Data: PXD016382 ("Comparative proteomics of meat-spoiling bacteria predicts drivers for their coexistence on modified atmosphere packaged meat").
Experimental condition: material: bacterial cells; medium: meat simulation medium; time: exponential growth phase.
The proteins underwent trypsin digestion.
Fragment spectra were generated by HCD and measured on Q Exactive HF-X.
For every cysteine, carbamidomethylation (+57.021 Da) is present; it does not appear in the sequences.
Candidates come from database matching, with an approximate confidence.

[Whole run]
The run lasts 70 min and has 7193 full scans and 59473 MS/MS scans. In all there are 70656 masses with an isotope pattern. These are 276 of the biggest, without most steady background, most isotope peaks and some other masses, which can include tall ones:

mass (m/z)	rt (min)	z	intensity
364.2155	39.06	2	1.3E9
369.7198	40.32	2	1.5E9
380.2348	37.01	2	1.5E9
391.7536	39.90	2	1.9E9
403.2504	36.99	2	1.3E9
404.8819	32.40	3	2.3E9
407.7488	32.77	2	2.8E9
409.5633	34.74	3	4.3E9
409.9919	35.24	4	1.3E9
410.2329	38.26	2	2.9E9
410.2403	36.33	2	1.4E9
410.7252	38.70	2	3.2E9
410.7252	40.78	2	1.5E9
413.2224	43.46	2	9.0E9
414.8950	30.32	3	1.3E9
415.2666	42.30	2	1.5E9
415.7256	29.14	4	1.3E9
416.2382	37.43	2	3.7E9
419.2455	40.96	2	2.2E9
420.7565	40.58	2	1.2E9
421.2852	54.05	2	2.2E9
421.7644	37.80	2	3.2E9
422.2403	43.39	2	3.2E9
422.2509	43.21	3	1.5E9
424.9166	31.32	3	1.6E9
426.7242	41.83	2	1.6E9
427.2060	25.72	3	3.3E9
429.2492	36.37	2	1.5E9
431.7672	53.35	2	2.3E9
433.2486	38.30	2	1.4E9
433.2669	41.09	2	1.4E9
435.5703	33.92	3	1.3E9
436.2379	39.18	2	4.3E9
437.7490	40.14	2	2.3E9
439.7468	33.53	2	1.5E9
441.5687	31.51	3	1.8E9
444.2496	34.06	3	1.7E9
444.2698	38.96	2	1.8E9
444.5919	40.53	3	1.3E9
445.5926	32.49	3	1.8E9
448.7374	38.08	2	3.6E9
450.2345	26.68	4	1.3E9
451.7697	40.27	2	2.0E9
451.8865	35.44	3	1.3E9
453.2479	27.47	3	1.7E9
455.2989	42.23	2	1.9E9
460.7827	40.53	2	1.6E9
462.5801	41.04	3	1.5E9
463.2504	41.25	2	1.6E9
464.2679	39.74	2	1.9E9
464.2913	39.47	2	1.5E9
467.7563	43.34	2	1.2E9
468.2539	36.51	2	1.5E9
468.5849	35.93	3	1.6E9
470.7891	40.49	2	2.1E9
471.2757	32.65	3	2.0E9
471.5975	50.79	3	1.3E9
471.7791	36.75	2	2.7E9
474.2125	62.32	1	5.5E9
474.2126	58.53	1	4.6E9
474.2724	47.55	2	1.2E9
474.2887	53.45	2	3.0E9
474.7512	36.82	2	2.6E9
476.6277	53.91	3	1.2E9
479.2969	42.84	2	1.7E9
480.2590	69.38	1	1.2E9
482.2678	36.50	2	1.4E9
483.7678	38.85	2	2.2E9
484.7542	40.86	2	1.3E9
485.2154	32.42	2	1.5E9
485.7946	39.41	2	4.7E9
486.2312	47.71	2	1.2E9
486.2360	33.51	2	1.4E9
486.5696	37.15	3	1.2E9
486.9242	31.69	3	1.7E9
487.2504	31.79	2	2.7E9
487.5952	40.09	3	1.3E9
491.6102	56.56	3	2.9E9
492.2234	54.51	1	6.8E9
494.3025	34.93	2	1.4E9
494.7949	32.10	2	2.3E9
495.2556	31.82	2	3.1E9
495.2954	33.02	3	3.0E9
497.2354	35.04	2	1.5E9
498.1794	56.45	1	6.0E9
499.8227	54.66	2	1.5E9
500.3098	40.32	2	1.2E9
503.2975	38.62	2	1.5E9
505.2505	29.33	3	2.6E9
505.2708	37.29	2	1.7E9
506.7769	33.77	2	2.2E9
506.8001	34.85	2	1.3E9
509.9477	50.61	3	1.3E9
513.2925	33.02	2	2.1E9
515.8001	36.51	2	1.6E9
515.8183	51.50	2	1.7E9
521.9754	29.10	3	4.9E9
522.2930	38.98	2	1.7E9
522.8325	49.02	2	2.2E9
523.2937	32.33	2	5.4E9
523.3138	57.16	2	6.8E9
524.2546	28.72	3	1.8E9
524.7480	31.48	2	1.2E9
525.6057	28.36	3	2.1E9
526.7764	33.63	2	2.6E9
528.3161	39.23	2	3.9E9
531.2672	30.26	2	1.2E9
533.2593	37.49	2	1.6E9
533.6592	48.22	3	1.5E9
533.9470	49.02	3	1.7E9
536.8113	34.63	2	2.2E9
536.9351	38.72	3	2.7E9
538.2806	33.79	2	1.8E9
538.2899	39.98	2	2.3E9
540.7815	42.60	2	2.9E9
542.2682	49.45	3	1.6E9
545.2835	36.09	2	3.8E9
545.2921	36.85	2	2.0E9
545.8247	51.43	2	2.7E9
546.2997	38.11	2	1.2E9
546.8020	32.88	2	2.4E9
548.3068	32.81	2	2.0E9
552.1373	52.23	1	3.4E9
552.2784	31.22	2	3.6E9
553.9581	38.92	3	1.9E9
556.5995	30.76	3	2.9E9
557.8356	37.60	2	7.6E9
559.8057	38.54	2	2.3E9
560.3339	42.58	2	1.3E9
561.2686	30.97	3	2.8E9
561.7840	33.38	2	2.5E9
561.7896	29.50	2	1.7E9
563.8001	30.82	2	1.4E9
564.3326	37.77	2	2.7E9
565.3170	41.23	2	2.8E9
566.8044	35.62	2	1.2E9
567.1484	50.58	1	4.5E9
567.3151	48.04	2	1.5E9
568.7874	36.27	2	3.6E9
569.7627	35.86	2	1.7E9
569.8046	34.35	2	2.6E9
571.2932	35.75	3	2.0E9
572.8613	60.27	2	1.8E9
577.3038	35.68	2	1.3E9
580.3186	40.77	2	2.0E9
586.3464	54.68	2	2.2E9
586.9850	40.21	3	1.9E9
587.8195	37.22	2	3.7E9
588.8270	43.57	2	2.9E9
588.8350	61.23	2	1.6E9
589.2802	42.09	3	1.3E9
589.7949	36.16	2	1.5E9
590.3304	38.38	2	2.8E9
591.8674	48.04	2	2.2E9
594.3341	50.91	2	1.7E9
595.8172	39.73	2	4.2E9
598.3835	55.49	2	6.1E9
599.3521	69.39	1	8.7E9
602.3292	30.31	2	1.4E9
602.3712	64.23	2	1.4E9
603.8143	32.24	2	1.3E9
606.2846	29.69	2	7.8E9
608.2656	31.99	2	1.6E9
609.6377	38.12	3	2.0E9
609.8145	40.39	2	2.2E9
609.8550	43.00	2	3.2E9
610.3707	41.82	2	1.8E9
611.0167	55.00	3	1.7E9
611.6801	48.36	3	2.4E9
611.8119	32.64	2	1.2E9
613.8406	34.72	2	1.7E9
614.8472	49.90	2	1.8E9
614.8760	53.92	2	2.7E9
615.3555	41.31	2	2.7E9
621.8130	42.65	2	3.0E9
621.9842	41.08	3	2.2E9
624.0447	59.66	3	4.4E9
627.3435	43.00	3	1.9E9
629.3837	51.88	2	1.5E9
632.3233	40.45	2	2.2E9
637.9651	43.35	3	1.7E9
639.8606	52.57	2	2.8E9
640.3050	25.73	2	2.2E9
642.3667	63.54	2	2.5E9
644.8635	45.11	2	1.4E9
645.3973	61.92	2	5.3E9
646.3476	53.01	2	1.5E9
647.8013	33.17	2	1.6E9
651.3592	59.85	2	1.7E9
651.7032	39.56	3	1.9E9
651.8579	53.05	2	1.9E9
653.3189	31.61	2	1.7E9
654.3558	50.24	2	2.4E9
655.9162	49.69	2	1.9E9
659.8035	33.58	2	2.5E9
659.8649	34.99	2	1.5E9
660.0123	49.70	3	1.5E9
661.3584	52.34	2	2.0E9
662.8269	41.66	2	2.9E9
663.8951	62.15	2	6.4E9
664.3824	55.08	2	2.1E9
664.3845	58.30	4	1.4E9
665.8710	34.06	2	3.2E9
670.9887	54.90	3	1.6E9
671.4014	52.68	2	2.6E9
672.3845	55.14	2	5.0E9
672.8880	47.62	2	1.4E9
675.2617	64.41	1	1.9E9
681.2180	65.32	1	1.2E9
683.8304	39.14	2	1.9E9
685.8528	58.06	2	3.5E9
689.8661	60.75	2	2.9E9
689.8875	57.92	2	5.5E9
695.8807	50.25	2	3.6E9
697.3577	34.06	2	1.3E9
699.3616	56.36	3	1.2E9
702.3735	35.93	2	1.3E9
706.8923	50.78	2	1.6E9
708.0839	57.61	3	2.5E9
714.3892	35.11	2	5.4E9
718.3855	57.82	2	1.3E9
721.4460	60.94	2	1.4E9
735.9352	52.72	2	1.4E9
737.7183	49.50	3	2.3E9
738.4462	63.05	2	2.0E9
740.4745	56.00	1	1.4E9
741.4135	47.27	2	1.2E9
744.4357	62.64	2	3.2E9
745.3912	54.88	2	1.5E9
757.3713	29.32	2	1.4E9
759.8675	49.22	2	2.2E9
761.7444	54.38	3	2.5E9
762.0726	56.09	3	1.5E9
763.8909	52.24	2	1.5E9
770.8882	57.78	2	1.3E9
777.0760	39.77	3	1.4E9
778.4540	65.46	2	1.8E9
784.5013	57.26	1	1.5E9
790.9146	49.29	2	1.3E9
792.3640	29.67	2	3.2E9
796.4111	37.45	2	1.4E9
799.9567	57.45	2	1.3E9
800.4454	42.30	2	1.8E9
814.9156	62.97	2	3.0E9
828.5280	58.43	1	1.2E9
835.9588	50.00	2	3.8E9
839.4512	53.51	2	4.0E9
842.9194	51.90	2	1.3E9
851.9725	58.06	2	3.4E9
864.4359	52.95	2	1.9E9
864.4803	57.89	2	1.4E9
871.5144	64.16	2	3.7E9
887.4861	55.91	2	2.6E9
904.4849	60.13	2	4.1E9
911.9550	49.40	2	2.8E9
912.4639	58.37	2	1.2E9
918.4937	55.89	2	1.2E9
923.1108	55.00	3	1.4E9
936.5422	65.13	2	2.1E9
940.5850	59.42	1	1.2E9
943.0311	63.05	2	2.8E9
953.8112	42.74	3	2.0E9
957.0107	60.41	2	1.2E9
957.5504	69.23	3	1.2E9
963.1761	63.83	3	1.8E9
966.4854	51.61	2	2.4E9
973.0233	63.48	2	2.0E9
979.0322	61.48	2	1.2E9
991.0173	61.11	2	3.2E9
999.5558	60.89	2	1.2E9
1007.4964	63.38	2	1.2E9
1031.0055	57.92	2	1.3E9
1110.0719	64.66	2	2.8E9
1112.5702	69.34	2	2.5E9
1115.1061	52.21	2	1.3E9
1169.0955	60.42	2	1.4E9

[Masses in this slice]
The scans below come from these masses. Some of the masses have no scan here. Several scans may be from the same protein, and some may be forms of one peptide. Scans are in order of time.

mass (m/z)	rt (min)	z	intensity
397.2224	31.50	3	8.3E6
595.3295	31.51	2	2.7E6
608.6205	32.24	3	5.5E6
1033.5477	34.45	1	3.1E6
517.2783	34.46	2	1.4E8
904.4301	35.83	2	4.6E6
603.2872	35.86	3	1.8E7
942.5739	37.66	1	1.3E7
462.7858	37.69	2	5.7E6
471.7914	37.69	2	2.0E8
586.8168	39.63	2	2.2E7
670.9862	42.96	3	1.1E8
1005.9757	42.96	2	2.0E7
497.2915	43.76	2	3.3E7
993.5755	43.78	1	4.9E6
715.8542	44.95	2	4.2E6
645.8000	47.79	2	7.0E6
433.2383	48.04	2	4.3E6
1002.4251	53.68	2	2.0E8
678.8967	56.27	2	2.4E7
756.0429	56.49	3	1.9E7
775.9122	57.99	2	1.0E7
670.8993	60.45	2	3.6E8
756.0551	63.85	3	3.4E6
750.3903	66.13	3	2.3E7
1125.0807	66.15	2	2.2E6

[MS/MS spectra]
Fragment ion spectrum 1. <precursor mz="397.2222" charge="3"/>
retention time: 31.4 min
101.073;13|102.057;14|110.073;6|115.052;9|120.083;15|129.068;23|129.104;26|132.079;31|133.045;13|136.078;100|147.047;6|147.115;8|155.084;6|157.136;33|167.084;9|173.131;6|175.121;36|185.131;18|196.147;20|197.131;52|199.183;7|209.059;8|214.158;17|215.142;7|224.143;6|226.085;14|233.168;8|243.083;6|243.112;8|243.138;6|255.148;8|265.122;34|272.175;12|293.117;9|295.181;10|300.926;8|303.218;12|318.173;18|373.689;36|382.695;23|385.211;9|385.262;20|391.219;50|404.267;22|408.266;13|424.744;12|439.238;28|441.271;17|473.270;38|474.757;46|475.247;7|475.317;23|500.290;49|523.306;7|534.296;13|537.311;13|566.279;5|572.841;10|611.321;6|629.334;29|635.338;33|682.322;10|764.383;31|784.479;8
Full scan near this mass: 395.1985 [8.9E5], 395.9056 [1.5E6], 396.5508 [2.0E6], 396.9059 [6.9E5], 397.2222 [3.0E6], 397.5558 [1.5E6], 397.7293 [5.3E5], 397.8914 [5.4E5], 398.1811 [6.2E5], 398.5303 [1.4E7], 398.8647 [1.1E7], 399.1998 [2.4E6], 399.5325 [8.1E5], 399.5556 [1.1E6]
Explained peaks: y1 175.121, y2 303.218, y3 404.267, y5 635.338, y5²⁺ 318.173, y6 764.383, y6²⁺ 382.695, y7²⁺ 439.238, y8²⁺ 474.757, y6-H2O²⁺ 373.689, b2-H2O 224.143, b3-H2O 295.181, b4-H2O 408.266, b5-H2O 537.311, a1 101.073, a2 214.158, precursor-H2O³⁺ 391.219, Imm-E 102.057, Imm-C(cam) 133.045
Putative peptide: QIALECATKR
Match confidence: high

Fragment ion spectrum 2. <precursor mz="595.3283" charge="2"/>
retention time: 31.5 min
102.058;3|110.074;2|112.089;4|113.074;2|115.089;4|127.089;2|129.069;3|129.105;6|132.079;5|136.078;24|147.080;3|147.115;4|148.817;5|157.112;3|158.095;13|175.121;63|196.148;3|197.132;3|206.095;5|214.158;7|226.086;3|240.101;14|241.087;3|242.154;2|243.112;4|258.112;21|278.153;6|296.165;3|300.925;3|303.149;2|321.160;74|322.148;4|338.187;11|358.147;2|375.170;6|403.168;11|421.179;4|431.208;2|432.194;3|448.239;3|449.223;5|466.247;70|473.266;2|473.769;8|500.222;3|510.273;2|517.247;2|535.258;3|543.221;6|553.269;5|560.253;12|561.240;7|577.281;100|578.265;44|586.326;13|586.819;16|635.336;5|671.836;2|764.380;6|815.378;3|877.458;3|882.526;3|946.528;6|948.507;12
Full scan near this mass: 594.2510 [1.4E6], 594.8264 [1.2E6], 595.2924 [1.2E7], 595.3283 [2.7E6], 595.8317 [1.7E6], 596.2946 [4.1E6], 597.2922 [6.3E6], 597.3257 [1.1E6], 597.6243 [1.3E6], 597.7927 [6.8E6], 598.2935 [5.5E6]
The same neutral mass as scan 1, at another charge and at about the same time. Recurring here: that scan's y1, y5 and y6.
Explained peaks: y1 175.121, y5 635.336, y6 764.380, y7 877.458, y8 948.507, b2 242.154, y1-H2O 157.112, y1-NH3 158.095, y8-NH3²⁺ 466.247, b3-NH3 296.165, a2 214.158, precursor-H2O²⁺ 586.326, precursor-NH3²⁺ 586.819, int. LEC 403.168, Imm-E 102.058, Imm-R-NH3 112.089
Putative peptide: QIALECATKR
Match confidence: high

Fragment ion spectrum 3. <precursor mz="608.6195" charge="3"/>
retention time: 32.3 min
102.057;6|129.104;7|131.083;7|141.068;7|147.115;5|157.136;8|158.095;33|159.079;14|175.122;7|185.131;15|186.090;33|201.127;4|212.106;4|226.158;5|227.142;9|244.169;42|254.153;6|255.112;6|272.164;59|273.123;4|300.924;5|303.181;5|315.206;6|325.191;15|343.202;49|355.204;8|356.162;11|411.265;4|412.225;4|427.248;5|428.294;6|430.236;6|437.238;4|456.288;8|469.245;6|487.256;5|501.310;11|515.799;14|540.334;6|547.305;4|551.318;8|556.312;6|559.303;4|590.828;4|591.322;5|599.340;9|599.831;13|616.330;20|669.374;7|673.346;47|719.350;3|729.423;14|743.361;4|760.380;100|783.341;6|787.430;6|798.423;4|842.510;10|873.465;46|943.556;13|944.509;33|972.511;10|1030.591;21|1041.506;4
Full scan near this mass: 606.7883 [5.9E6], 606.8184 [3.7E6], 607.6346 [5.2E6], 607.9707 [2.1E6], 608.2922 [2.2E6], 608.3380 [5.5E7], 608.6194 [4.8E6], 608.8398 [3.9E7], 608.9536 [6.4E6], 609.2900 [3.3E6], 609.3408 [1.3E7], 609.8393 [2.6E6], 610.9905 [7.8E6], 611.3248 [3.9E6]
Explained peaks: y1 147.115, y6 783.341, b4 427.248, b5 540.334, b6 669.374, b7 798.423, b9 1041.506, y1-H2O 129.104, y6-CH4SO 719.350, Imm-E 102.057
Putative peptide: RGVNLEEQDPNYDM(+15.99)K
Match confidence: fairly high

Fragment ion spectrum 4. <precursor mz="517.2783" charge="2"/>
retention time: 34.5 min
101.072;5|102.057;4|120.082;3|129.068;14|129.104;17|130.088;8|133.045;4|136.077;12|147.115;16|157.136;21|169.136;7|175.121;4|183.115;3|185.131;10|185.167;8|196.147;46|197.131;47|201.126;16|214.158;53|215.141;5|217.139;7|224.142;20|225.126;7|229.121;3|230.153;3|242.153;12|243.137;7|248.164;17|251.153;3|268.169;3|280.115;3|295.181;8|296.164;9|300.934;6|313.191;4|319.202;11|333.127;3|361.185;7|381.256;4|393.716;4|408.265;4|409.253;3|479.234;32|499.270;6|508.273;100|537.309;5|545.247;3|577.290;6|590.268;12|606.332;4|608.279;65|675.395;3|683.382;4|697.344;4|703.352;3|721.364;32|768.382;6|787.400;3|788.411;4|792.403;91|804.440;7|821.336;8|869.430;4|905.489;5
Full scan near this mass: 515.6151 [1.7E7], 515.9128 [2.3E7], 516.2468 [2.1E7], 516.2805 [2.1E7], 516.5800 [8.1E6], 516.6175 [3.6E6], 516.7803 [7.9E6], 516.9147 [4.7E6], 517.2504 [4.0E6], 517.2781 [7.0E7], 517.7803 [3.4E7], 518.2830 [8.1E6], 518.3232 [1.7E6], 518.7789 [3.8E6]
Relative to scan 2, this peptide measures about 156.10 Da lighter. The peaks in common include scan 2's b2. Moved by the same mass: scan 2's y5 to 479.234 (y4 here), y6 to 608.279 (y5 here), y7 to 721.364 (y6 here), y8 to 792.403 (y7 here).
Explained peaks: y1 147.115, y2 248.164, y3 319.202, y4 479.234, y5 608.279, y6 721.364, y6²⁺ 361.185, y7 792.403, y8 905.489, b2 242.153, b3 313.191, y1-H2O 129.104, y1-NH3 130.088, y2-H2O 230.153, y5-H2O 590.268, y6-H2O 703.352, b2-H2O 224.142, b2-NH3 225.126, b3-H2O 295.181, b3-NH3 296.164, b4-H2O 408.265, b4-NH3 409.253, b5-H2O 537.309, b6-H2O 697.344, b7-H2O 768.382, b8-H2O 869.430, a1 101.072, a2 214.158, precursor-H2O²⁺ 508.273, int. IA-CO 157.136, int. IA 185.131, int. LE-CO 215.141, int. LE 243.137, int. CAT 333.127, Imm-E 102.057, Imm-C(cam) 133.045
Putative peptide: QIALECATK
Match confidence: high

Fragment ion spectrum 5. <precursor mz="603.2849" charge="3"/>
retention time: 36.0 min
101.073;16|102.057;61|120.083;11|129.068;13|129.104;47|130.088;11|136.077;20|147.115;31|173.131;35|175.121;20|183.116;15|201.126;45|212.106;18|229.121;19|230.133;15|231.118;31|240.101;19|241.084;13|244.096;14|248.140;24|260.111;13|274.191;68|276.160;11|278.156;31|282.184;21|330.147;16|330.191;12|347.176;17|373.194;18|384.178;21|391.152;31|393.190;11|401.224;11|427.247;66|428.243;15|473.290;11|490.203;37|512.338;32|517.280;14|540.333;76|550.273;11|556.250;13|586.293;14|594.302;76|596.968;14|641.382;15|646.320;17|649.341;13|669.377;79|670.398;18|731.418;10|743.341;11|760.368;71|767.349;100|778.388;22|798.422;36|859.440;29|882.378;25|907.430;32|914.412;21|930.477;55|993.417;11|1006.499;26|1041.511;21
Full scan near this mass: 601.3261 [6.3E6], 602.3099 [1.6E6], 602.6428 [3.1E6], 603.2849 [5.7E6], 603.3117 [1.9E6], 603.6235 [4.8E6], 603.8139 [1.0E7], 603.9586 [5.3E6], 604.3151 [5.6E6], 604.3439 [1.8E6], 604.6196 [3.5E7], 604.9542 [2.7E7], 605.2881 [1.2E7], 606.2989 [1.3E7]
Relative to scan 3, this peptide measures about 16.00 Da lighter. Shared peaks include that scan's b4, b5, b6, b7, b9 and y1. Shifted by that mass: scan 3's y6 to 767.349.
Explained peaks: y1 147.115, y2 278.156, y3 393.190, y4 556.250, y6 767.349, y6²⁺ 384.178, y7 882.378, b4 427.247, b5 540.333, b6 669.377, b7 798.422, b9 1041.511, y1-H2O 129.104, y1-NH3 130.088, y8-NH3 993.417, a5 512.338, a6 641.382, int. DPNY 490.203, Imm-Q 101.073, Imm-E 102.057, Imm-Y 136.077
Putative peptide: RGVNLEEQDPNYDMK
Match confidence: fairly high
Likely co-fragmented peptide: VTVEEVNAAM(+15.99)K, 2+, precursor 603.81. Ions: b2 201.126, y5 550.273, y6 649.341, y7 778.388, y8 907.430, y9 1006.499

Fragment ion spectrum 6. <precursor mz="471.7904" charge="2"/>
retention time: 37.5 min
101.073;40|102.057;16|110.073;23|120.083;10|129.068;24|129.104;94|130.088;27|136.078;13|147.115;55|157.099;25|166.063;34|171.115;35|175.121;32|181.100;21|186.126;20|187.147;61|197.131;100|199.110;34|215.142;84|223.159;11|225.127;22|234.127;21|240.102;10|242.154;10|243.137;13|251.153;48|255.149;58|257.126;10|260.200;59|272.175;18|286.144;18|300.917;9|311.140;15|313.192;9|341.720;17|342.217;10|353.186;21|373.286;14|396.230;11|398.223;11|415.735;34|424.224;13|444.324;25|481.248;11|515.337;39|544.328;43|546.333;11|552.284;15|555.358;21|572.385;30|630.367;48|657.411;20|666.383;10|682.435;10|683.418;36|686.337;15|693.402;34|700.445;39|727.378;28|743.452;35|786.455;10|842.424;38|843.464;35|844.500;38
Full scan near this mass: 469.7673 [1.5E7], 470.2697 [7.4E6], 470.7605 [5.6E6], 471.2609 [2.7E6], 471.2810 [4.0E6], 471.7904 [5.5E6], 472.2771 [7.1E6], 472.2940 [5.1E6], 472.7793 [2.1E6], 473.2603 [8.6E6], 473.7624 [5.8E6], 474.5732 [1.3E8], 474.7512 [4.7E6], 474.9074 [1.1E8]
Explained peaks: y1 147.115, y2 260.200, y3 373.286, y4 444.324, y5 572.385, y6 700.445, b2 243.137, y1-H2O 129.104, y1-NH3 130.088, y5-NH3 555.358, y6-NH3 683.418, y6-NH3²⁺ 342.217, b2-H2O 225.127, b3-H2O 353.186, b4-H2O 481.248, b5-H2O 552.284, a1 102.057, a2 215.142, int. QAI 313.192, Imm-Q 101.073
Putative peptide: EIQQAILK
Match confidence: high
Likely co-fragmented peptide: VGELAANIR, 2+, precursor 471.78. Ions: b2 157.099, y1 175.121, b3 286.144, y5 544.328, y6 657.411, y7 786.455

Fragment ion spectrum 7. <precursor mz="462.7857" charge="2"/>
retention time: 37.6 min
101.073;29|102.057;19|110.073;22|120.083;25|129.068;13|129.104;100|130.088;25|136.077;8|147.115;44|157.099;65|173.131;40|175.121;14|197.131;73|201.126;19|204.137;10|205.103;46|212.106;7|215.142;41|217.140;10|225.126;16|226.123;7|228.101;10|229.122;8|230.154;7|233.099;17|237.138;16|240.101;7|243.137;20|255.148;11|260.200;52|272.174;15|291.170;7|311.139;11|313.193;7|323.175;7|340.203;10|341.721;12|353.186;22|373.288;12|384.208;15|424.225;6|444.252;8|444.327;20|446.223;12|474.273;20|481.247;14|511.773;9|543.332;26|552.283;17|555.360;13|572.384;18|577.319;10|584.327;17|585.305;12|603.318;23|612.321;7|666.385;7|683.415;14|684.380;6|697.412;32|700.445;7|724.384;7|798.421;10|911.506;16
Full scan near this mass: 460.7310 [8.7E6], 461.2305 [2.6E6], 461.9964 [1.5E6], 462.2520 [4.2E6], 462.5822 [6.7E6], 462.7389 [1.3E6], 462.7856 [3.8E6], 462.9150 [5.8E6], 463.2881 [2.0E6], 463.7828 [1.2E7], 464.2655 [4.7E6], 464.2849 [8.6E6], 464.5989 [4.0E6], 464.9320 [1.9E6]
Compared with scan 6, this peptide measures about 18.01 Da lighter. Recurring here: that scan's y1, y2, y3, y4, y5 and y6. Shifted by that mass: scan 6's b2 to 225.126.
Explained peaks: y1 147.115, y2 260.200, y3 373.288, y4 444.327, y5 572.384, y6 700.445, b2 225.126, b3 353.186, b4 481.247, b5 552.283, y1-H2O 129.104, y1-NH3 130.088, y5-NH3 555.360, y6-NH3 683.415, a2 197.131, int. QAI 313.193, Imm-Q 101.073, Imm-E 102.057
Putative peptide: (-18.01)-EIQQAILK
Match confidence: medium

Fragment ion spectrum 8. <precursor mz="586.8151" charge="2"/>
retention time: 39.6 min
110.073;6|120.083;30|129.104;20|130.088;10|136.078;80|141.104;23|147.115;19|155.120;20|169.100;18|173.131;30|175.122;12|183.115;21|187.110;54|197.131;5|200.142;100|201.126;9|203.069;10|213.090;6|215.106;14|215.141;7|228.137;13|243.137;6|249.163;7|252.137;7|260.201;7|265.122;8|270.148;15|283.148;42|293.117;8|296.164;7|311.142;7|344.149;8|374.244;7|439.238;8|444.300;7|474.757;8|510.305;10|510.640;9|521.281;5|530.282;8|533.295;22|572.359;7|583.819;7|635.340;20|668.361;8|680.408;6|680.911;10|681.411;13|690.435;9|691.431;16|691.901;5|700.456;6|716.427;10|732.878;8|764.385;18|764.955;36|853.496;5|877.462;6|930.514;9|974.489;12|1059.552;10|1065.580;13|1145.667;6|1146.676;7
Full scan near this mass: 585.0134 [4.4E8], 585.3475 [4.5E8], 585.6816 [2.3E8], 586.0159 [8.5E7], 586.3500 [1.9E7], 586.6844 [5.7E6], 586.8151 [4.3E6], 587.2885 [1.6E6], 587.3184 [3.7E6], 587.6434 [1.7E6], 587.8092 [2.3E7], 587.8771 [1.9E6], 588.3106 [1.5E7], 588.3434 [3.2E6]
Compared with scan 2, the neutral mass is about 17.03 Da lighter. Shared peaks include scan 2's y1, y5, y6 and y7.
Explained peaks: y1 175.122, y5 635.340, y6 764.385, y7 877.462, y7²⁺ 439.238, y8²⁺ 474.757, b3 296.164, a2 197.131
Putative peptide: (-17.03)-QIALECATKR
Match confidence: fairly high

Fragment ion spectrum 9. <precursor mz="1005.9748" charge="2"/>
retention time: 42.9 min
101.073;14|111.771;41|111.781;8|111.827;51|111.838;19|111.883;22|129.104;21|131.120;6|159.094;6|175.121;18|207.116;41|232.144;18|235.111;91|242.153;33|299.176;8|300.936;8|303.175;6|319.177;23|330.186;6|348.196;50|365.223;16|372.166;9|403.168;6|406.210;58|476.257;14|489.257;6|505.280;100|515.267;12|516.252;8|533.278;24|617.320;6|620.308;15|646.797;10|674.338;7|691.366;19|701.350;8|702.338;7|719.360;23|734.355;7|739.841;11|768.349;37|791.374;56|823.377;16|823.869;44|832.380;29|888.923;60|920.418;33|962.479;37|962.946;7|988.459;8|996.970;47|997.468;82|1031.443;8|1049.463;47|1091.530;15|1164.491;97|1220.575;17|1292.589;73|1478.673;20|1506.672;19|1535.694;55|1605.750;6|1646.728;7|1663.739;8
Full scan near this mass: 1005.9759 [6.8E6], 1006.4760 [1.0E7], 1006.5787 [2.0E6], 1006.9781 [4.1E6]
Explained peaks: y1 175.121, y2 232.144, y3 319.177, y4 406.210, y5 505.280, y6 620.308, y7 734.355, y8 791.374, y9 920.418, y10 1049.463, y11 1164.491, y12 1292.589, y12²⁺ 646.797, y13 1478.673, y13²⁺ 739.841, y14 1535.694, y14²⁺ 768.349, y15 1663.739, y15²⁺ 832.380, y16²⁺ 888.923, b2 235.111, b3 348.196, b4 476.257, b5 533.278, b6 719.360, b8 962.479, b9 1091.530, b10 1220.575, b13 1506.672, b14 1605.750, y10-H2O 1031.443, y15-NH3 1646.728, y15-H2O²⁺ 823.377, y15-NH3²⁺ 823.869, b3-H2O 330.186, b5-H2O 515.267, b5-NH3 516.252, b6-H2O 701.350, b6-NH3 702.338, a2 207.116, a6 691.366, precursor-H2O²⁺ 996.970, precursor-NH3²⁺ 997.468, int. LQ 242.153, int. LQG 299.176, Imm-Q 101.073, Imm-W 159.094
Putative peptide: SFLQGWKDEEGNDVSSGR
Match confidence: high

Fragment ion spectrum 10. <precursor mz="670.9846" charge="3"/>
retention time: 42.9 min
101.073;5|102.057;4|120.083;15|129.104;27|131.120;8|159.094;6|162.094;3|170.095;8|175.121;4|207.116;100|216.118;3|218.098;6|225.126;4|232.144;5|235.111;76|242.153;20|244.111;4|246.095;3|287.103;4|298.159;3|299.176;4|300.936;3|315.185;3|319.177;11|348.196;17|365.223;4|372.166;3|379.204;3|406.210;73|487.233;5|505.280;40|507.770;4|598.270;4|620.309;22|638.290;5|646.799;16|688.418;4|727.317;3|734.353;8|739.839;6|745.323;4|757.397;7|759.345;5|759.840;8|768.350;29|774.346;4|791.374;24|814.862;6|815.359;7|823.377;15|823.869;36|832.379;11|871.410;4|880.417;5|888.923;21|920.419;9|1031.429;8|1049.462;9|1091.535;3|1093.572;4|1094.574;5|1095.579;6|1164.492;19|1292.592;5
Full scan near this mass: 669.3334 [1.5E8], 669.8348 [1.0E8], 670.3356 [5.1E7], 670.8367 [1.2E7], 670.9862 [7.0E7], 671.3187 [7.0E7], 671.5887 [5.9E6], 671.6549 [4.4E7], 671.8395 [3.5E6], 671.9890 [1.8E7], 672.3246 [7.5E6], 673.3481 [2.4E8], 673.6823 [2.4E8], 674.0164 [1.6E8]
Same neutral mass as scan 9, in a different charge state and at about the same time. Shared peaks include scan 9's y10, y11, y12, y12²⁺, y13²⁺, y14²⁺, y15²⁺ and y16²⁺.
Explained peaks: y1 175.121, y2 232.144, y3 319.177, y4 406.210, y5 505.280, y6 620.309, y7 734.353, y8 791.374, y9 920.419, y10 1049.462, y11 1164.492, y12 1292.592, y12²⁺ 646.799, y13²⁺ 739.839, y14²⁺ 768.350, y15²⁺ 832.379, y16²⁺ 888.923, b2 235.111, b3 348.196, b9 1091.535, y8-NH3 774.346, y12-NH3²⁺ 638.290, y14-H2O²⁺ 759.345, y14-NH3²⁺ 759.840, y15-H2O²⁺ 823.377, y15-NH3²⁺ 823.869, y16-NH3²⁺ 880.417, b13-NH3²⁺ 745.323, a2 207.116, int. GW-CO 216.118, int. LQ 242.153, int. GW 244.111, int. GND 287.103, int. LQG 299.176, int. WK 315.185, int. GWKD 487.233, Imm-Q 101.073, Imm-E 102.057, Imm-F 120.083, Imm-W 159.094
Putative peptide: SFLQGWKDEEGNDVSSGR
Match confidence: high

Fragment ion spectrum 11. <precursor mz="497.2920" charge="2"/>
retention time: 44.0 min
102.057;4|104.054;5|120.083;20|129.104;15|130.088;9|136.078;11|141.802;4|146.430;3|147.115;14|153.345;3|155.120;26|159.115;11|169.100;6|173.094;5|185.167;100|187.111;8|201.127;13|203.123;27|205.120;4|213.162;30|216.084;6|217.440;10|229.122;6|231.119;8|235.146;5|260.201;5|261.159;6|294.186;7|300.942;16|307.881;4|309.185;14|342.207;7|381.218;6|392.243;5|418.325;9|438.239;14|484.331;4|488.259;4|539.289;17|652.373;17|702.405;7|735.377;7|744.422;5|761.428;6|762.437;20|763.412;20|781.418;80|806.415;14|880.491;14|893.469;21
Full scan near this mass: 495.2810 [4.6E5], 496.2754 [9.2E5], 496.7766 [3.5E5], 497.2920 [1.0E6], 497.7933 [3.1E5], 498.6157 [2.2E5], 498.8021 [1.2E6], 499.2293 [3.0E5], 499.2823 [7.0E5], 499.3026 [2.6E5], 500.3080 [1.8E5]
Explained peaks: y1 147.115, y2 294.186, y3 381.218, y4 438.239, y5 539.289, y6 652.373, y7 781.418, y8 880.491, b2 213.162, b3 342.207, y1-H2O 129.104, y1-NH3 130.088, y7-H2O 763.412, a2 185.167, int. VE-CO 201.127, int. VE 229.122, Imm-E 102.057, Imm-F 120.083
Putative peptide: LVELTGSFK
Match confidence: high

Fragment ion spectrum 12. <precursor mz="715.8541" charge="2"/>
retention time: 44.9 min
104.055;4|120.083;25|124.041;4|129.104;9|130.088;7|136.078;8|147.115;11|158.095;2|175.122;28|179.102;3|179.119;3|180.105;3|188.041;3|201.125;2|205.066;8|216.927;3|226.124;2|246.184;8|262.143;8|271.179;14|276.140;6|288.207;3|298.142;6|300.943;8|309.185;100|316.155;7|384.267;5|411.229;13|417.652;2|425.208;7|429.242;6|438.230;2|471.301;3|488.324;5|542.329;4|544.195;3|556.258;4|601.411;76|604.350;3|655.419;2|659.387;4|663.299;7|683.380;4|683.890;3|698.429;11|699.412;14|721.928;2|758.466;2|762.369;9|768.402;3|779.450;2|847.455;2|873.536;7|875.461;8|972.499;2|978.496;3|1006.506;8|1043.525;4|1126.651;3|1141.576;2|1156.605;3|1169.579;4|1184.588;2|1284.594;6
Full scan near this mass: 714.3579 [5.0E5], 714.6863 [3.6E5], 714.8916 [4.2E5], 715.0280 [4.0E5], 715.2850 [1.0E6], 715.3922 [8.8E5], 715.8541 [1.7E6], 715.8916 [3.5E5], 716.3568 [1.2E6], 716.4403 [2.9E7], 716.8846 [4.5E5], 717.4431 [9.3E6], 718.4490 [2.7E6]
Explained peaks: y1 147.115, y2 262.143, y3 425.208, y6 768.402, b5 663.299, b6 762.369, b7 875.461, b7²⁺ 438.230, b8 1006.506, b10 1284.594, y1-H2O 129.104, y1-NH3 130.088, a7 847.455, a8 978.496, Imm-M 104.055, Imm-Y 136.078
Putative peptide: RMYPDVLMYDK
Match confidence: fairly high

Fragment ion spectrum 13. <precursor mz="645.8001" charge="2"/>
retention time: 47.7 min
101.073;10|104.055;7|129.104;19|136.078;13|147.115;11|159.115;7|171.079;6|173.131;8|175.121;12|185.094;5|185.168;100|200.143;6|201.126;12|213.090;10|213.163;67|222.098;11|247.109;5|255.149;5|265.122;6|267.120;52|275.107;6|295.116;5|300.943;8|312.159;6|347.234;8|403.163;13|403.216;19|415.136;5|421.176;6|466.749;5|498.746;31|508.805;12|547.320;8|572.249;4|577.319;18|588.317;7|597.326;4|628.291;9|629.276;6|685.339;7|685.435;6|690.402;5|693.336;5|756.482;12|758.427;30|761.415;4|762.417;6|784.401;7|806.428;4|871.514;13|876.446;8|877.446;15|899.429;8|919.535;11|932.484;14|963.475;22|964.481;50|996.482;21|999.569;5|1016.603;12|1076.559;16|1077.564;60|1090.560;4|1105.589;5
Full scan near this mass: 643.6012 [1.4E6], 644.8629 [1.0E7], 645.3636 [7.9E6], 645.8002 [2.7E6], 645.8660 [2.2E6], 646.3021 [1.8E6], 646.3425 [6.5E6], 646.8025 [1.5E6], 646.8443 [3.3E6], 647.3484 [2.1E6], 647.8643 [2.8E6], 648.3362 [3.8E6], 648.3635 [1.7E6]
Explained peaks: y1 147.115, y4 572.249, y5 685.339, y6 784.401, y7 899.429, y8 996.482, y8²⁺ 498.746, b2 295.116, y1-H2O 129.104, y8-CH4SO 932.484, y8-CH4SO²⁺ 466.749, a2 267.120, Imm-M 104.055, Imm-Y 136.078
Putative peptide: MYPDVLM(+15.99)YDK
Match confidence: high
Likely co-fragmented peptide: LVISDDVAETVK, 2+, precursor 644.86. Ions: b2 213.163, y3 347.234, y5 547.320, y7 761.415, y8 876.446, y9 963.475, y10 1076.559

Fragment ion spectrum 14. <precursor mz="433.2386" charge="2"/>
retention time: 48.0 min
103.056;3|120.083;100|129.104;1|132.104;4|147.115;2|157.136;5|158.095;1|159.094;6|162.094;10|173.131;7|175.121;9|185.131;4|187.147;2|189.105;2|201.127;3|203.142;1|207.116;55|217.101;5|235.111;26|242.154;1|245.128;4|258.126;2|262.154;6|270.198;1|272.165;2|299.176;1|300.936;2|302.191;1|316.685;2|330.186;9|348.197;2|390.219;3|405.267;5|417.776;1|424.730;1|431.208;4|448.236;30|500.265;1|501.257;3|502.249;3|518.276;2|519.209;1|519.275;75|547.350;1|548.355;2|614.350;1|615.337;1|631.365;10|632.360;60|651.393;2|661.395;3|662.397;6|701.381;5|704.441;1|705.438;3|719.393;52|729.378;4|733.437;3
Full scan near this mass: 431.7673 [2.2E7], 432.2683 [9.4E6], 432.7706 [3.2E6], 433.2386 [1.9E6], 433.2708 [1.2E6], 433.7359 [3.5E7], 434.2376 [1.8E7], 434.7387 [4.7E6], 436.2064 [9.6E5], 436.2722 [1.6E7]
Compared with scan 9, this peptide measures about 1145.47 Da lighter. The peaks in common include that scan's b2 and b3. Shifted by that mass: that scan's y12 to 147.115 (y1 here), y14 to 390.219 (y3 here), y15 to 518.276 (y4 here).
Explained peaks: y1 147.115, y3 390.219, y4 518.276, y5 631.365, b2 235.111, b3 348.197, y1-H2O 129.104, y4-H2O 500.265, y4-NH3 501.257, b2-H2O 217.101, b3-H2O 330.186, a2 207.116, int. LQG 299.176, Imm-F 120.083, Imm-W 159.094
Putative peptide: SFLQGWK
Match confidence: fairly high
Likely co-fragmented peptide: FSIAWSR, 2+, precursor 433.74. Ions: y1 175.121, y2 262.154, y3 448.236, y4 519.275, y5 632.360, y6 719.393

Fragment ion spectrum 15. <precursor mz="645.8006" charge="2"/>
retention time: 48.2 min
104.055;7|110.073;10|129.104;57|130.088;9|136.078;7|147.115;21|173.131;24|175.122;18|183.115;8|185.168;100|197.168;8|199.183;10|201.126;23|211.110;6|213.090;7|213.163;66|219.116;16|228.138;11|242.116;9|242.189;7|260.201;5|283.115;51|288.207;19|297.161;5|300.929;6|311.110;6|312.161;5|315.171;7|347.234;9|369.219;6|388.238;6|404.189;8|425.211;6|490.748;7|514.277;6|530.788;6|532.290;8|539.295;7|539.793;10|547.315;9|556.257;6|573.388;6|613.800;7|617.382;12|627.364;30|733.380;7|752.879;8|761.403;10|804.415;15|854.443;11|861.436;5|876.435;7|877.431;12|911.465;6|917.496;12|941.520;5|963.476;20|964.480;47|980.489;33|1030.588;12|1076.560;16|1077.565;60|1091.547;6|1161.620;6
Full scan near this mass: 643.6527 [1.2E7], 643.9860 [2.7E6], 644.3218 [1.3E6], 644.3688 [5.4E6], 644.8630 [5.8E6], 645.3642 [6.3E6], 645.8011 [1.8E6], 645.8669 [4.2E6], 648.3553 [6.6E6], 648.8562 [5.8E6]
Explained peaks: y1 147.115, y3 425.211, y8 980.489, y8²⁺ 490.748, b2 311.110, y1-H2O 129.104, y1-NH3 130.088, a2 283.115, precursor-CH4SO²⁺ 613.800, Imm-M 104.055, Imm-Y 136.078
Putative peptide: M(+15.99)YPDVLMYDK
Match confidence: fairly high
Likely co-fragmented peptide: LVISDDVAETVK, 2+, precursor 644.86. Ions: b2 213.163, y3 347.234, y5 547.315, y9 963.476, y10 1076.560

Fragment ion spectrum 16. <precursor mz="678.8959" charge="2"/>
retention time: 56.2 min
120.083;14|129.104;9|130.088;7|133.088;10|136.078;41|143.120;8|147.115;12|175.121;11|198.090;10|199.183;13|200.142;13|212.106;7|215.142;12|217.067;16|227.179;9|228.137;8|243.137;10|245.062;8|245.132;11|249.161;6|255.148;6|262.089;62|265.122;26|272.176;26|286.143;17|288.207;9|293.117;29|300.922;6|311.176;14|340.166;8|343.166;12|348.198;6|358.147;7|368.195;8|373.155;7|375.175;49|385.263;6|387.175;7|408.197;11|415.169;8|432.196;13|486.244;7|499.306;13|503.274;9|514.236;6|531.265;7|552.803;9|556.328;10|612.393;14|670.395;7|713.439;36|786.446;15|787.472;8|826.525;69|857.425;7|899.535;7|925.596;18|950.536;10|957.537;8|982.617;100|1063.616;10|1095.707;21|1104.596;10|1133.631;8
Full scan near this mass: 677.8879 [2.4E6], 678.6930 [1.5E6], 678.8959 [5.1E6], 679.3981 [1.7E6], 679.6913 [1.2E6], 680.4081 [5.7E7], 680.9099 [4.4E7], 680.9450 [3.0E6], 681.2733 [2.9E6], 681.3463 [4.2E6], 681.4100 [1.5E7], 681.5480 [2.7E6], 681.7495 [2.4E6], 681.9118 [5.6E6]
Explained peaks: y1 175.121, y2 272.176, y3 385.263, y4 499.306, y5 612.393, y6 713.439, y7 826.525, y8 925.596, y9 982.617, y10 1095.707, b2 262.089, b3 375.175, b4 432.196, b5 531.265, y2-NH3 255.148, b2-CH4SO 198.090, b2-NH3 245.062, b3-CH4SO 311.176, b3-NH3 358.147, b4-CH4SO 368.195, b4-NH3 415.169, b5-NH3 514.236, a5 503.274, int. NL-CO 200.142, int. LT 215.142, int. NL 228.137
Putative peptide: M(+15.99)NLGVLTLNIPR
Match confidence: low
Also possible: M(+15.99)NLGVLTLNLPR [low]
These differ only by I and L, which have the same mass.

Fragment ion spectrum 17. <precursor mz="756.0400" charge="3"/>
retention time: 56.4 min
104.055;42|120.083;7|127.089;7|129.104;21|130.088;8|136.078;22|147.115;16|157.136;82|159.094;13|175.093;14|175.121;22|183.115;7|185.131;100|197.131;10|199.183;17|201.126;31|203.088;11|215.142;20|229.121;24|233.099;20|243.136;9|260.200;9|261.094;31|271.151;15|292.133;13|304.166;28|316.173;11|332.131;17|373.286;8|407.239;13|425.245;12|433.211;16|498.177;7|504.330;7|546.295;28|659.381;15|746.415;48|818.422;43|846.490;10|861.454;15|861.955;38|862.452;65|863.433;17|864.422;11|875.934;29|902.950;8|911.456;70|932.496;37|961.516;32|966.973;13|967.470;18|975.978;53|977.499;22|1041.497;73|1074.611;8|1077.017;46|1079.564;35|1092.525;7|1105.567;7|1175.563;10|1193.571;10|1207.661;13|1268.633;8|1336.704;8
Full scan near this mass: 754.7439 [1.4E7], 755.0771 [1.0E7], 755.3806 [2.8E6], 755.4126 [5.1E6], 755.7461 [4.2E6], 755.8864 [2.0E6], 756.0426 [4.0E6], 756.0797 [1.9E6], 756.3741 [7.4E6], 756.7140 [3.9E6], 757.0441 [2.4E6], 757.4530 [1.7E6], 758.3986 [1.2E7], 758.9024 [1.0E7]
Explained peaks: y1 175.121, y2 304.166, y3 433.211, y4 546.295, y5 659.381, y6 746.415, y7 932.496, y8 1079.564, y9 1207.661, y10 1336.704, y13²⁺ 818.422, y14²⁺ 875.934, y15²⁺ 911.456, y16²⁺ 975.978, y17²⁺ 1041.497, y18²⁺ 1077.017, b2 185.131, b3 316.173, y16-H2O²⁺ 966.973, y16-NH3²⁺ 967.470, a2 157.136, int. AM-CO 175.093, int. SI-H2O 183.115, int. SI 201.126, int. AM 203.088, int. LE-CO 215.142, int. ME-CO 233.099, int. LE 243.136, int. ME 261.094, int. AME 332.131, Imm-M 104.055, Imm-F 120.083, Imm-W 159.094
Putative peptide: IAMEADGNQEKFWSILEER
Match confidence: high

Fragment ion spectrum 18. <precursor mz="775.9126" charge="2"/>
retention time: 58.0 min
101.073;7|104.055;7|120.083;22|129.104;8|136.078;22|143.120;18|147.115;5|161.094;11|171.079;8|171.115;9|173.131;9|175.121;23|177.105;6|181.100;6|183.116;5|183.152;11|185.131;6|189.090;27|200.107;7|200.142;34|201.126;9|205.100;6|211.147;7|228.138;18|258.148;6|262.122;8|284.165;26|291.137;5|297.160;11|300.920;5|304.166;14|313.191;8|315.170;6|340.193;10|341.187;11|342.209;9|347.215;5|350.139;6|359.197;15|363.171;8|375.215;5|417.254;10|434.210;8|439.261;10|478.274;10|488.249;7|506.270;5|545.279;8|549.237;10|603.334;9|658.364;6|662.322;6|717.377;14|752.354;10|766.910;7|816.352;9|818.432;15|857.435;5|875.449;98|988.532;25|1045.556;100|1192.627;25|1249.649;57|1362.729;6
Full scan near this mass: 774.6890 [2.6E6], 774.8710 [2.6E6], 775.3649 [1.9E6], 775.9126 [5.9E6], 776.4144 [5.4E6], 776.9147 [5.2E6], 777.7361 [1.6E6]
Explained peaks: y1 175.121, y2 304.166, y3 417.254, y4 603.334, y5 717.377, y6 818.432, y7 875.449, y8 988.532, y9 1045.556, y10 1192.627, y11 1249.649, y12 1362.729, b2 189.090, b4 359.197, b5 506.270, y7-H2O 857.435, b2-H2O 171.079, b3-H2O 284.165, b4-H2O 341.187, b6-H2O 545.279, b7-H2O 658.364, a2 161.094, a5 478.274, precursor-H2O²⁺ 766.910, int. LG-CO 143.120, int. LG 171.115, int. SL-CO 173.131, int. GF-CO 177.105, int. SL-H2O 183.116, int. SL 201.126, int. GF 205.100, int. GLG 228.138, int. SLG 258.148, int. GFG 262.122, Imm-F 120.083
Putative peptide: TSLGFGLGTNWIER
Match confidence: high

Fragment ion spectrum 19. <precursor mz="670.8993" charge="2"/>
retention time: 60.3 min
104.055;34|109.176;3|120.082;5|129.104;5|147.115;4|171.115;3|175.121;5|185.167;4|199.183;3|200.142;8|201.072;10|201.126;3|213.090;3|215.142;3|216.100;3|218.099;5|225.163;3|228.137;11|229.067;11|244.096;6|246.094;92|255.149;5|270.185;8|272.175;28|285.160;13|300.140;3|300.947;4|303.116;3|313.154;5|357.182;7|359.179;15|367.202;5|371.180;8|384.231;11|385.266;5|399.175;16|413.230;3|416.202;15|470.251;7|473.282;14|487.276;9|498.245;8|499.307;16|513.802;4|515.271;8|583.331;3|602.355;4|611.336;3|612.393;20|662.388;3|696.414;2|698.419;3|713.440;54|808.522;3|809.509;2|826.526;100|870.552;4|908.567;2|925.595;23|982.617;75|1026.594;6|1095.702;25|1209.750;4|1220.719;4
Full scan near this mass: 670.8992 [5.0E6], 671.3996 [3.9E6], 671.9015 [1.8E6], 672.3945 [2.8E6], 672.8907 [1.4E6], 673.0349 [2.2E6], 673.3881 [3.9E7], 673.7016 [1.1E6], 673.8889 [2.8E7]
Explained peaks: y1 175.121, y2 272.175, y4 499.307, y5 612.393, y6 713.440, y7 826.526, y8 925.595, y9 982.617, y10 1095.702, y11 1209.750, b2 246.094, b3 359.179, b4 416.202, b5 515.271, y2-NH3 255.149, y6-NH3 696.414, y7-H2O 808.522, y8-NH3 908.567, b2-NH3 229.067, b4-NH3 399.175, b5-NH3 498.245, b6-NH3 611.336, a2 218.099, a5 487.276, precursor-NH3²⁺ 662.388, int. LG 171.115, int. NL-CO 200.142, int. LT 215.142, int. NL 228.137, int. LGV 270.185, int. NLG 285.160, int. NLGV 384.231, Imm-M 104.055
Putative peptide: MNLGVLTLNIPR
Match confidence: low
Also possible: MNLGVLTLNLPR [low]
These differ only by I and L, which have the same mass.

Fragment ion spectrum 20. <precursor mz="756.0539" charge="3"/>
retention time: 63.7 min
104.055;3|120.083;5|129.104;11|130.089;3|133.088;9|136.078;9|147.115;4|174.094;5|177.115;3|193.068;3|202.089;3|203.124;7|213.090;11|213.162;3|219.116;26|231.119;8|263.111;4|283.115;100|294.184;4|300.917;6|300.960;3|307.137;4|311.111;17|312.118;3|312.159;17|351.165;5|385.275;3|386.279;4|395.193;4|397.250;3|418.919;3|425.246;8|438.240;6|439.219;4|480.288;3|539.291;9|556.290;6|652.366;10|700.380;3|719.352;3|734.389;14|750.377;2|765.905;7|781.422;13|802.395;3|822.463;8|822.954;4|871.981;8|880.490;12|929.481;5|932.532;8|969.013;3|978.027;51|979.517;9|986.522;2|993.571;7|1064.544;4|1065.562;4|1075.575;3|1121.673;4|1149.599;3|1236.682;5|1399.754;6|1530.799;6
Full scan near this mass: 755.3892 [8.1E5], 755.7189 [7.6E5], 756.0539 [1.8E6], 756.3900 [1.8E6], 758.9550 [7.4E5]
Explained peaks: y1 147.115, y2 294.184, y4 438.240, y5 539.291, y6 652.366, y7 781.422, y8 880.490, y9 993.571, y10 1121.673, y11 1236.682, y12 1399.754, y12²⁺ 700.380, y13 1530.799, y13²⁺ 765.905, y14²⁺ 822.463, y15²⁺ 871.981, y16²⁺ 929.481, y17²⁺ 978.027, b2 311.111, y1-H2O 129.104, y1-NH3 130.089, y17-H2O²⁺ 969.013, a2 283.115, precursor-CH4SO³⁺ 734.389, int. PD 213.090, int. VL 213.162, int. PDV 312.159, int. PDVL 425.246, int. PDVLMY 719.352, Imm-M 104.055, Imm-F 120.083, Imm-Y 136.078
Putative peptide: M(+15.99)YPDVLMYDKLVELTGSFK as its M+1 isotope
Match confidence: high

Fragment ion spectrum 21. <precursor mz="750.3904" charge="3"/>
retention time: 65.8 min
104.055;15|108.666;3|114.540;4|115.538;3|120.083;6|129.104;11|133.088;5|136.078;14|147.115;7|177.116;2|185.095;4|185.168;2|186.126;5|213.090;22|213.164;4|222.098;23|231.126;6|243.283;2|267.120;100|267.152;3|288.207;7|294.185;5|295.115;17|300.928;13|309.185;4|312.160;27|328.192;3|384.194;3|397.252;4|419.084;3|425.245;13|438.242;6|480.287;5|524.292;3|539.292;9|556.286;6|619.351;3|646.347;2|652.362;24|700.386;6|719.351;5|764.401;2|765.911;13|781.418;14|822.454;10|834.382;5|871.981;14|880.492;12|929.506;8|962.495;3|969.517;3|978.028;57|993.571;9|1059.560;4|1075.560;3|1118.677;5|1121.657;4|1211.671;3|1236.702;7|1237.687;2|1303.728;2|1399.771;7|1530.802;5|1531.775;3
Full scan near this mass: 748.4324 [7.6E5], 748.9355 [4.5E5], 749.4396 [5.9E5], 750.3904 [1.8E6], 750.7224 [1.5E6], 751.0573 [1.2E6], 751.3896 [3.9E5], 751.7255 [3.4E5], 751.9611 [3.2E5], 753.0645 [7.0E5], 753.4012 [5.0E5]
Compared with scan 11, the neutral mass is about 1255.58 Da heavier. The peaks in common include that scan's y1, y2, y4, y5, y7 and y8.
Explained peaks: y1 147.115, y2 294.185, y4 438.242, y5 539.292, y7 781.418, y8 880.492, y9 993.571, y10 1121.657, y11 1236.702, y12 1399.771, y12²⁺ 700.386, y13 1530.802, y13²⁺ 765.911, y14²⁺ 822.454, y15²⁺ 871.981, y16²⁺ 929.506, y17²⁺ 978.028, y18²⁺ 1059.560, b2 295.115, b6 719.351, y1-H2O 129.104, y7-NH3 764.401, y17-NH3²⁺ 969.517, a2 267.120, int. PD-CO 185.095, int. VL-CO 185.168, int. PD 213.090, int. VL 213.164, int. PDV 312.160, int. DVL 328.192, int. PDVL 425.245, int. PDVLM 556.286, Imm-M 104.055, Imm-F 120.083, Imm-Y 136.078
Putative peptide: MYPDVLMYDKLVELTGSFK
Match confidence: high

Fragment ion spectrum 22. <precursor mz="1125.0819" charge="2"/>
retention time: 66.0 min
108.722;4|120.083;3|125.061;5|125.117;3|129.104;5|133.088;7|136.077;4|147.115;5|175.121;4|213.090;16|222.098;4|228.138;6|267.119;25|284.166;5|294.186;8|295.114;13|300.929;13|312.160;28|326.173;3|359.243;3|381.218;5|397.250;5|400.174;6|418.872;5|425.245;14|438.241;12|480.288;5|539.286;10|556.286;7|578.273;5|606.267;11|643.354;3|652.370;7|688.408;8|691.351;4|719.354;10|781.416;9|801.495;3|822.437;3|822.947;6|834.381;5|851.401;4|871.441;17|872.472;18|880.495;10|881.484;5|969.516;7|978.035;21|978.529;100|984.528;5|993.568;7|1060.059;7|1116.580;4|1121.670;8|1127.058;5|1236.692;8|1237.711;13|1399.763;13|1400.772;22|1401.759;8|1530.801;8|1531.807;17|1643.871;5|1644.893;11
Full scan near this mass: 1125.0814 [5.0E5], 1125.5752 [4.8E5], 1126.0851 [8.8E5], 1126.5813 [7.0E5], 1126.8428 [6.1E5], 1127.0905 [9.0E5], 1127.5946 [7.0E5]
Same neutral mass as scan 21, in a different charge state and at about the same time. Shared peaks include scan 21's y8, y9, y10, y11, y12, y13, y14²⁺ and y17²⁺.
Explained peaks: y1 147.115, y2 294.186, y3 381.218, y4 438.241, y5 539.286, y6 652.370, y7 781.416, y8 880.495, y9 993.568, y10 1121.670, y11 1236.692, y12 1399.763, y13 1530.801, y14 1643.871, y14²⁺ 822.437, y17²⁺ 978.035, b2 295.114, b5 606.267, b6 719.354, y1-H2O 129.104, y17-NH3²⁺ 969.516, a2 267.119, a5 578.273, a6 691.351, precursor-NH3²⁺ 1116.580, int. PDV 312.160, int. PDVL 425.245, int. PDVLM 556.286, Imm-F 120.083, Imm-Y 136.077
Putative peptide: MYPDVLMYDKLVELTGSFK
Match confidence: high

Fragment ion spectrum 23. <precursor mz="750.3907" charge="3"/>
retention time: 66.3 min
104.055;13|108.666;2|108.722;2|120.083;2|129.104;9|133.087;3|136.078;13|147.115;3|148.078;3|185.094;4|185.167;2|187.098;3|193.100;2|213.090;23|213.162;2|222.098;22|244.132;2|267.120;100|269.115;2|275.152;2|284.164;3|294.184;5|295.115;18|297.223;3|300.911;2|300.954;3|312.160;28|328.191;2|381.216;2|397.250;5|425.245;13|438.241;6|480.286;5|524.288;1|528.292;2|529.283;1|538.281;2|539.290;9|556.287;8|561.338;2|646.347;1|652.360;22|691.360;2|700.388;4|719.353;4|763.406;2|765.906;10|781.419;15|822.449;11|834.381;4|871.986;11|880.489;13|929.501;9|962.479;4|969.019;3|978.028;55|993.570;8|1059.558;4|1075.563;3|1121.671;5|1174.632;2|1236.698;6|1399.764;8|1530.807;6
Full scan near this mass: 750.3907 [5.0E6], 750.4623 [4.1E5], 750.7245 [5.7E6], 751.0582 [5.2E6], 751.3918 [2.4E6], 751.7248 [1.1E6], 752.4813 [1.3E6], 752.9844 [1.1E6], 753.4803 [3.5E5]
Same precursor as scan 21 and at about the same time. Recurring here: scan 21's y12²⁺, y13, y13²⁺, y14²⁺, y15²⁺, y16²⁺, y17²⁺ and y18²⁺.
Explained peaks: y1 147.115, y2 294.184, y3 381.216, y4 438.241, y5 539.290, y7 781.419, y8 880.489, y9 993.570, y10 1121.671, y10²⁺ 561.338, y11 1236.698, y12 1399.764, y12²⁺ 700.388, y13 1530.807, y13²⁺ 765.906, y14²⁺ 822.449, y15²⁺ 871.986, y16²⁺ 929.501, y17²⁺ 978.028, y18²⁺ 1059.558, b2 295.115, b6 719.353, y1-H2O 129.104, y7-H2O 763.406, y17-H2O²⁺ 969.019, a2 267.120, a6 691.360, int. PD-CO 185.094, int. VL-CO 185.167, int. PD 213.090, int. VL 213.162, int. DK 244.132, int. PDV 312.160, int. DVL 328.191, int. PDVL 425.245, int. PDVLM 556.287, Imm-M 104.055, Imm-F 120.083, Imm-Y 136.078
Putative peptide: MYPDVLMYDKLVELTGSFK
Match confidence: high

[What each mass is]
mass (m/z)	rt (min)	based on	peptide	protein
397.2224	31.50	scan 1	QIALECATKR	Anaerobic ribonucleoside-triphosphate reductase (A0A7Z8CYQ0)
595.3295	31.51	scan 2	QIALECATKR	Anaerobic ribonucleoside-triphosphate reductase (A0A7Z8CYQ0)
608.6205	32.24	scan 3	RGVNLEEQDPNYDM(+15.99)K	Anaerobic ribonucleoside-triphosphate reductase (A0A7Z8CYQ0)
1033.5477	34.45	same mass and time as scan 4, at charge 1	QIALECATK	Anaerobic ribonucleoside-triphosphate reductase (A0A7Z8CYQ0)
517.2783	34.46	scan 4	QIALECATK	Anaerobic ribonucleoside-triphosphate reductase (A0A7Z8CYQ0)
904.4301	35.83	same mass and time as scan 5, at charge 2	RGVNLEEQDPNYDMK	Anaerobic ribonucleoside-triphosphate reductase (A0A7Z8CYQ0)
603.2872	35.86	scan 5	RGVNLEEQDPNYDMK	Anaerobic ribonucleoside-triphosphate reductase (A0A7Z8CYQ0)
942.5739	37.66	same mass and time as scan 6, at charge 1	EIQQAILK	Anaerobic ribonucleoside-triphosphate reductase (A0A7Z8CYQ0)
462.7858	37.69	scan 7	(-18.01)-EIQQAILK (uncertain)	Anaerobic ribonucleoside-triphosphate reductase (A0A7Z8CYQ0), if the peptide is right
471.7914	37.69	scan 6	EIQQAILK	Anaerobic ribonucleoside-triphosphate reductase (A0A7Z8CYQ0)
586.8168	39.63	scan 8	(-17.03)-QIALECATKR	Anaerobic ribonucleoside-triphosphate reductase (A0A7Z8CYQ0)
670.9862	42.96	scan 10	SFLQGWKDEEGNDVSSGR	Anaerobic ribonucleoside-triphosphate reductase (A0A7Z8CYQ0)
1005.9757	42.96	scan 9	SFLQGWKDEEGNDVSSGR	Anaerobic ribonucleoside-triphosphate reductase (A0A7Z8CYQ0)
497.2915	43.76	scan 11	LVELTGSFK	Anaerobic ribonucleoside-triphosphate reductase (A0A7Z8CYQ0)
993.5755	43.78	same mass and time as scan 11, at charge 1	LVELTGSFK	Anaerobic ribonucleoside-triphosphate reductase (A0A7Z8CYQ0)
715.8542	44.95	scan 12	RMYPDVLMYDK	Anaerobic ribonucleoside-triphosphate reductase (A0A7Z8CYQ0)
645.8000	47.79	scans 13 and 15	MYPDVLM(+15.99)YDK	Anaerobic ribonucleoside-triphosphate reductase (A0A7Z8CYQ0)
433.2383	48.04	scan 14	SFLQGWK	Anaerobic ribonucleoside-triphosphate reductase (A0A7Z8CYQ0)
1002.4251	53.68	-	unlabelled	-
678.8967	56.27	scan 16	M(+15.99)NLGVLTLNIPR (I or L uncertain)	Anaerobic ribonucleoside-triphosphate reductase (A0A7Z8CYQ0)
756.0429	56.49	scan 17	IAMEADGNQEKFWSILEER	Anaerobic ribonucleoside-triphosphate reductase (A0A7Z8CYQ0)
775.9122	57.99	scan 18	TSLGFGLGTNWIER	Anaerobic ribonucleoside-triphosphate reductase (A0A7Z8CYQ0)
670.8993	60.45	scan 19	MNLGVLTLNIPR (I or L uncertain)	Anaerobic ribonucleoside-triphosphate reductase (A0A7Z8CYQ0)
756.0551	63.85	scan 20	M(+15.99)YPDVLMYDKLVELTGSFK as its M+1 isotope	Anaerobic ribonucleoside-triphosphate reductase (A0A7Z8CYQ0)
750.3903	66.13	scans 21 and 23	MYPDVLMYDKLVELTGSFK	Anaerobic ribonucleoside-triphosphate reductase (A0A7Z8CYQ0)
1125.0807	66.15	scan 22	MYPDVLMYDKLVELTGSFK	Anaerobic ribonucleoside-triphosphate reductase (A0A7Z8CYQ0)

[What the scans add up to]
- Scans 1, 2, 3, 4, 5, 6, 8, 9, 10, 11, 12, 13, 14, 15, 16, 17, 18, 19, 20, 21, 22 and 23: 13 peptides of Anaerobic ribonucleoside-triphosphate reductase (CKN69_08255, A0A7Z8CYQ0). These scans cover residues 315-336, 360-403 and 410-458 of its 730 residues. Scan 7 may belong here too.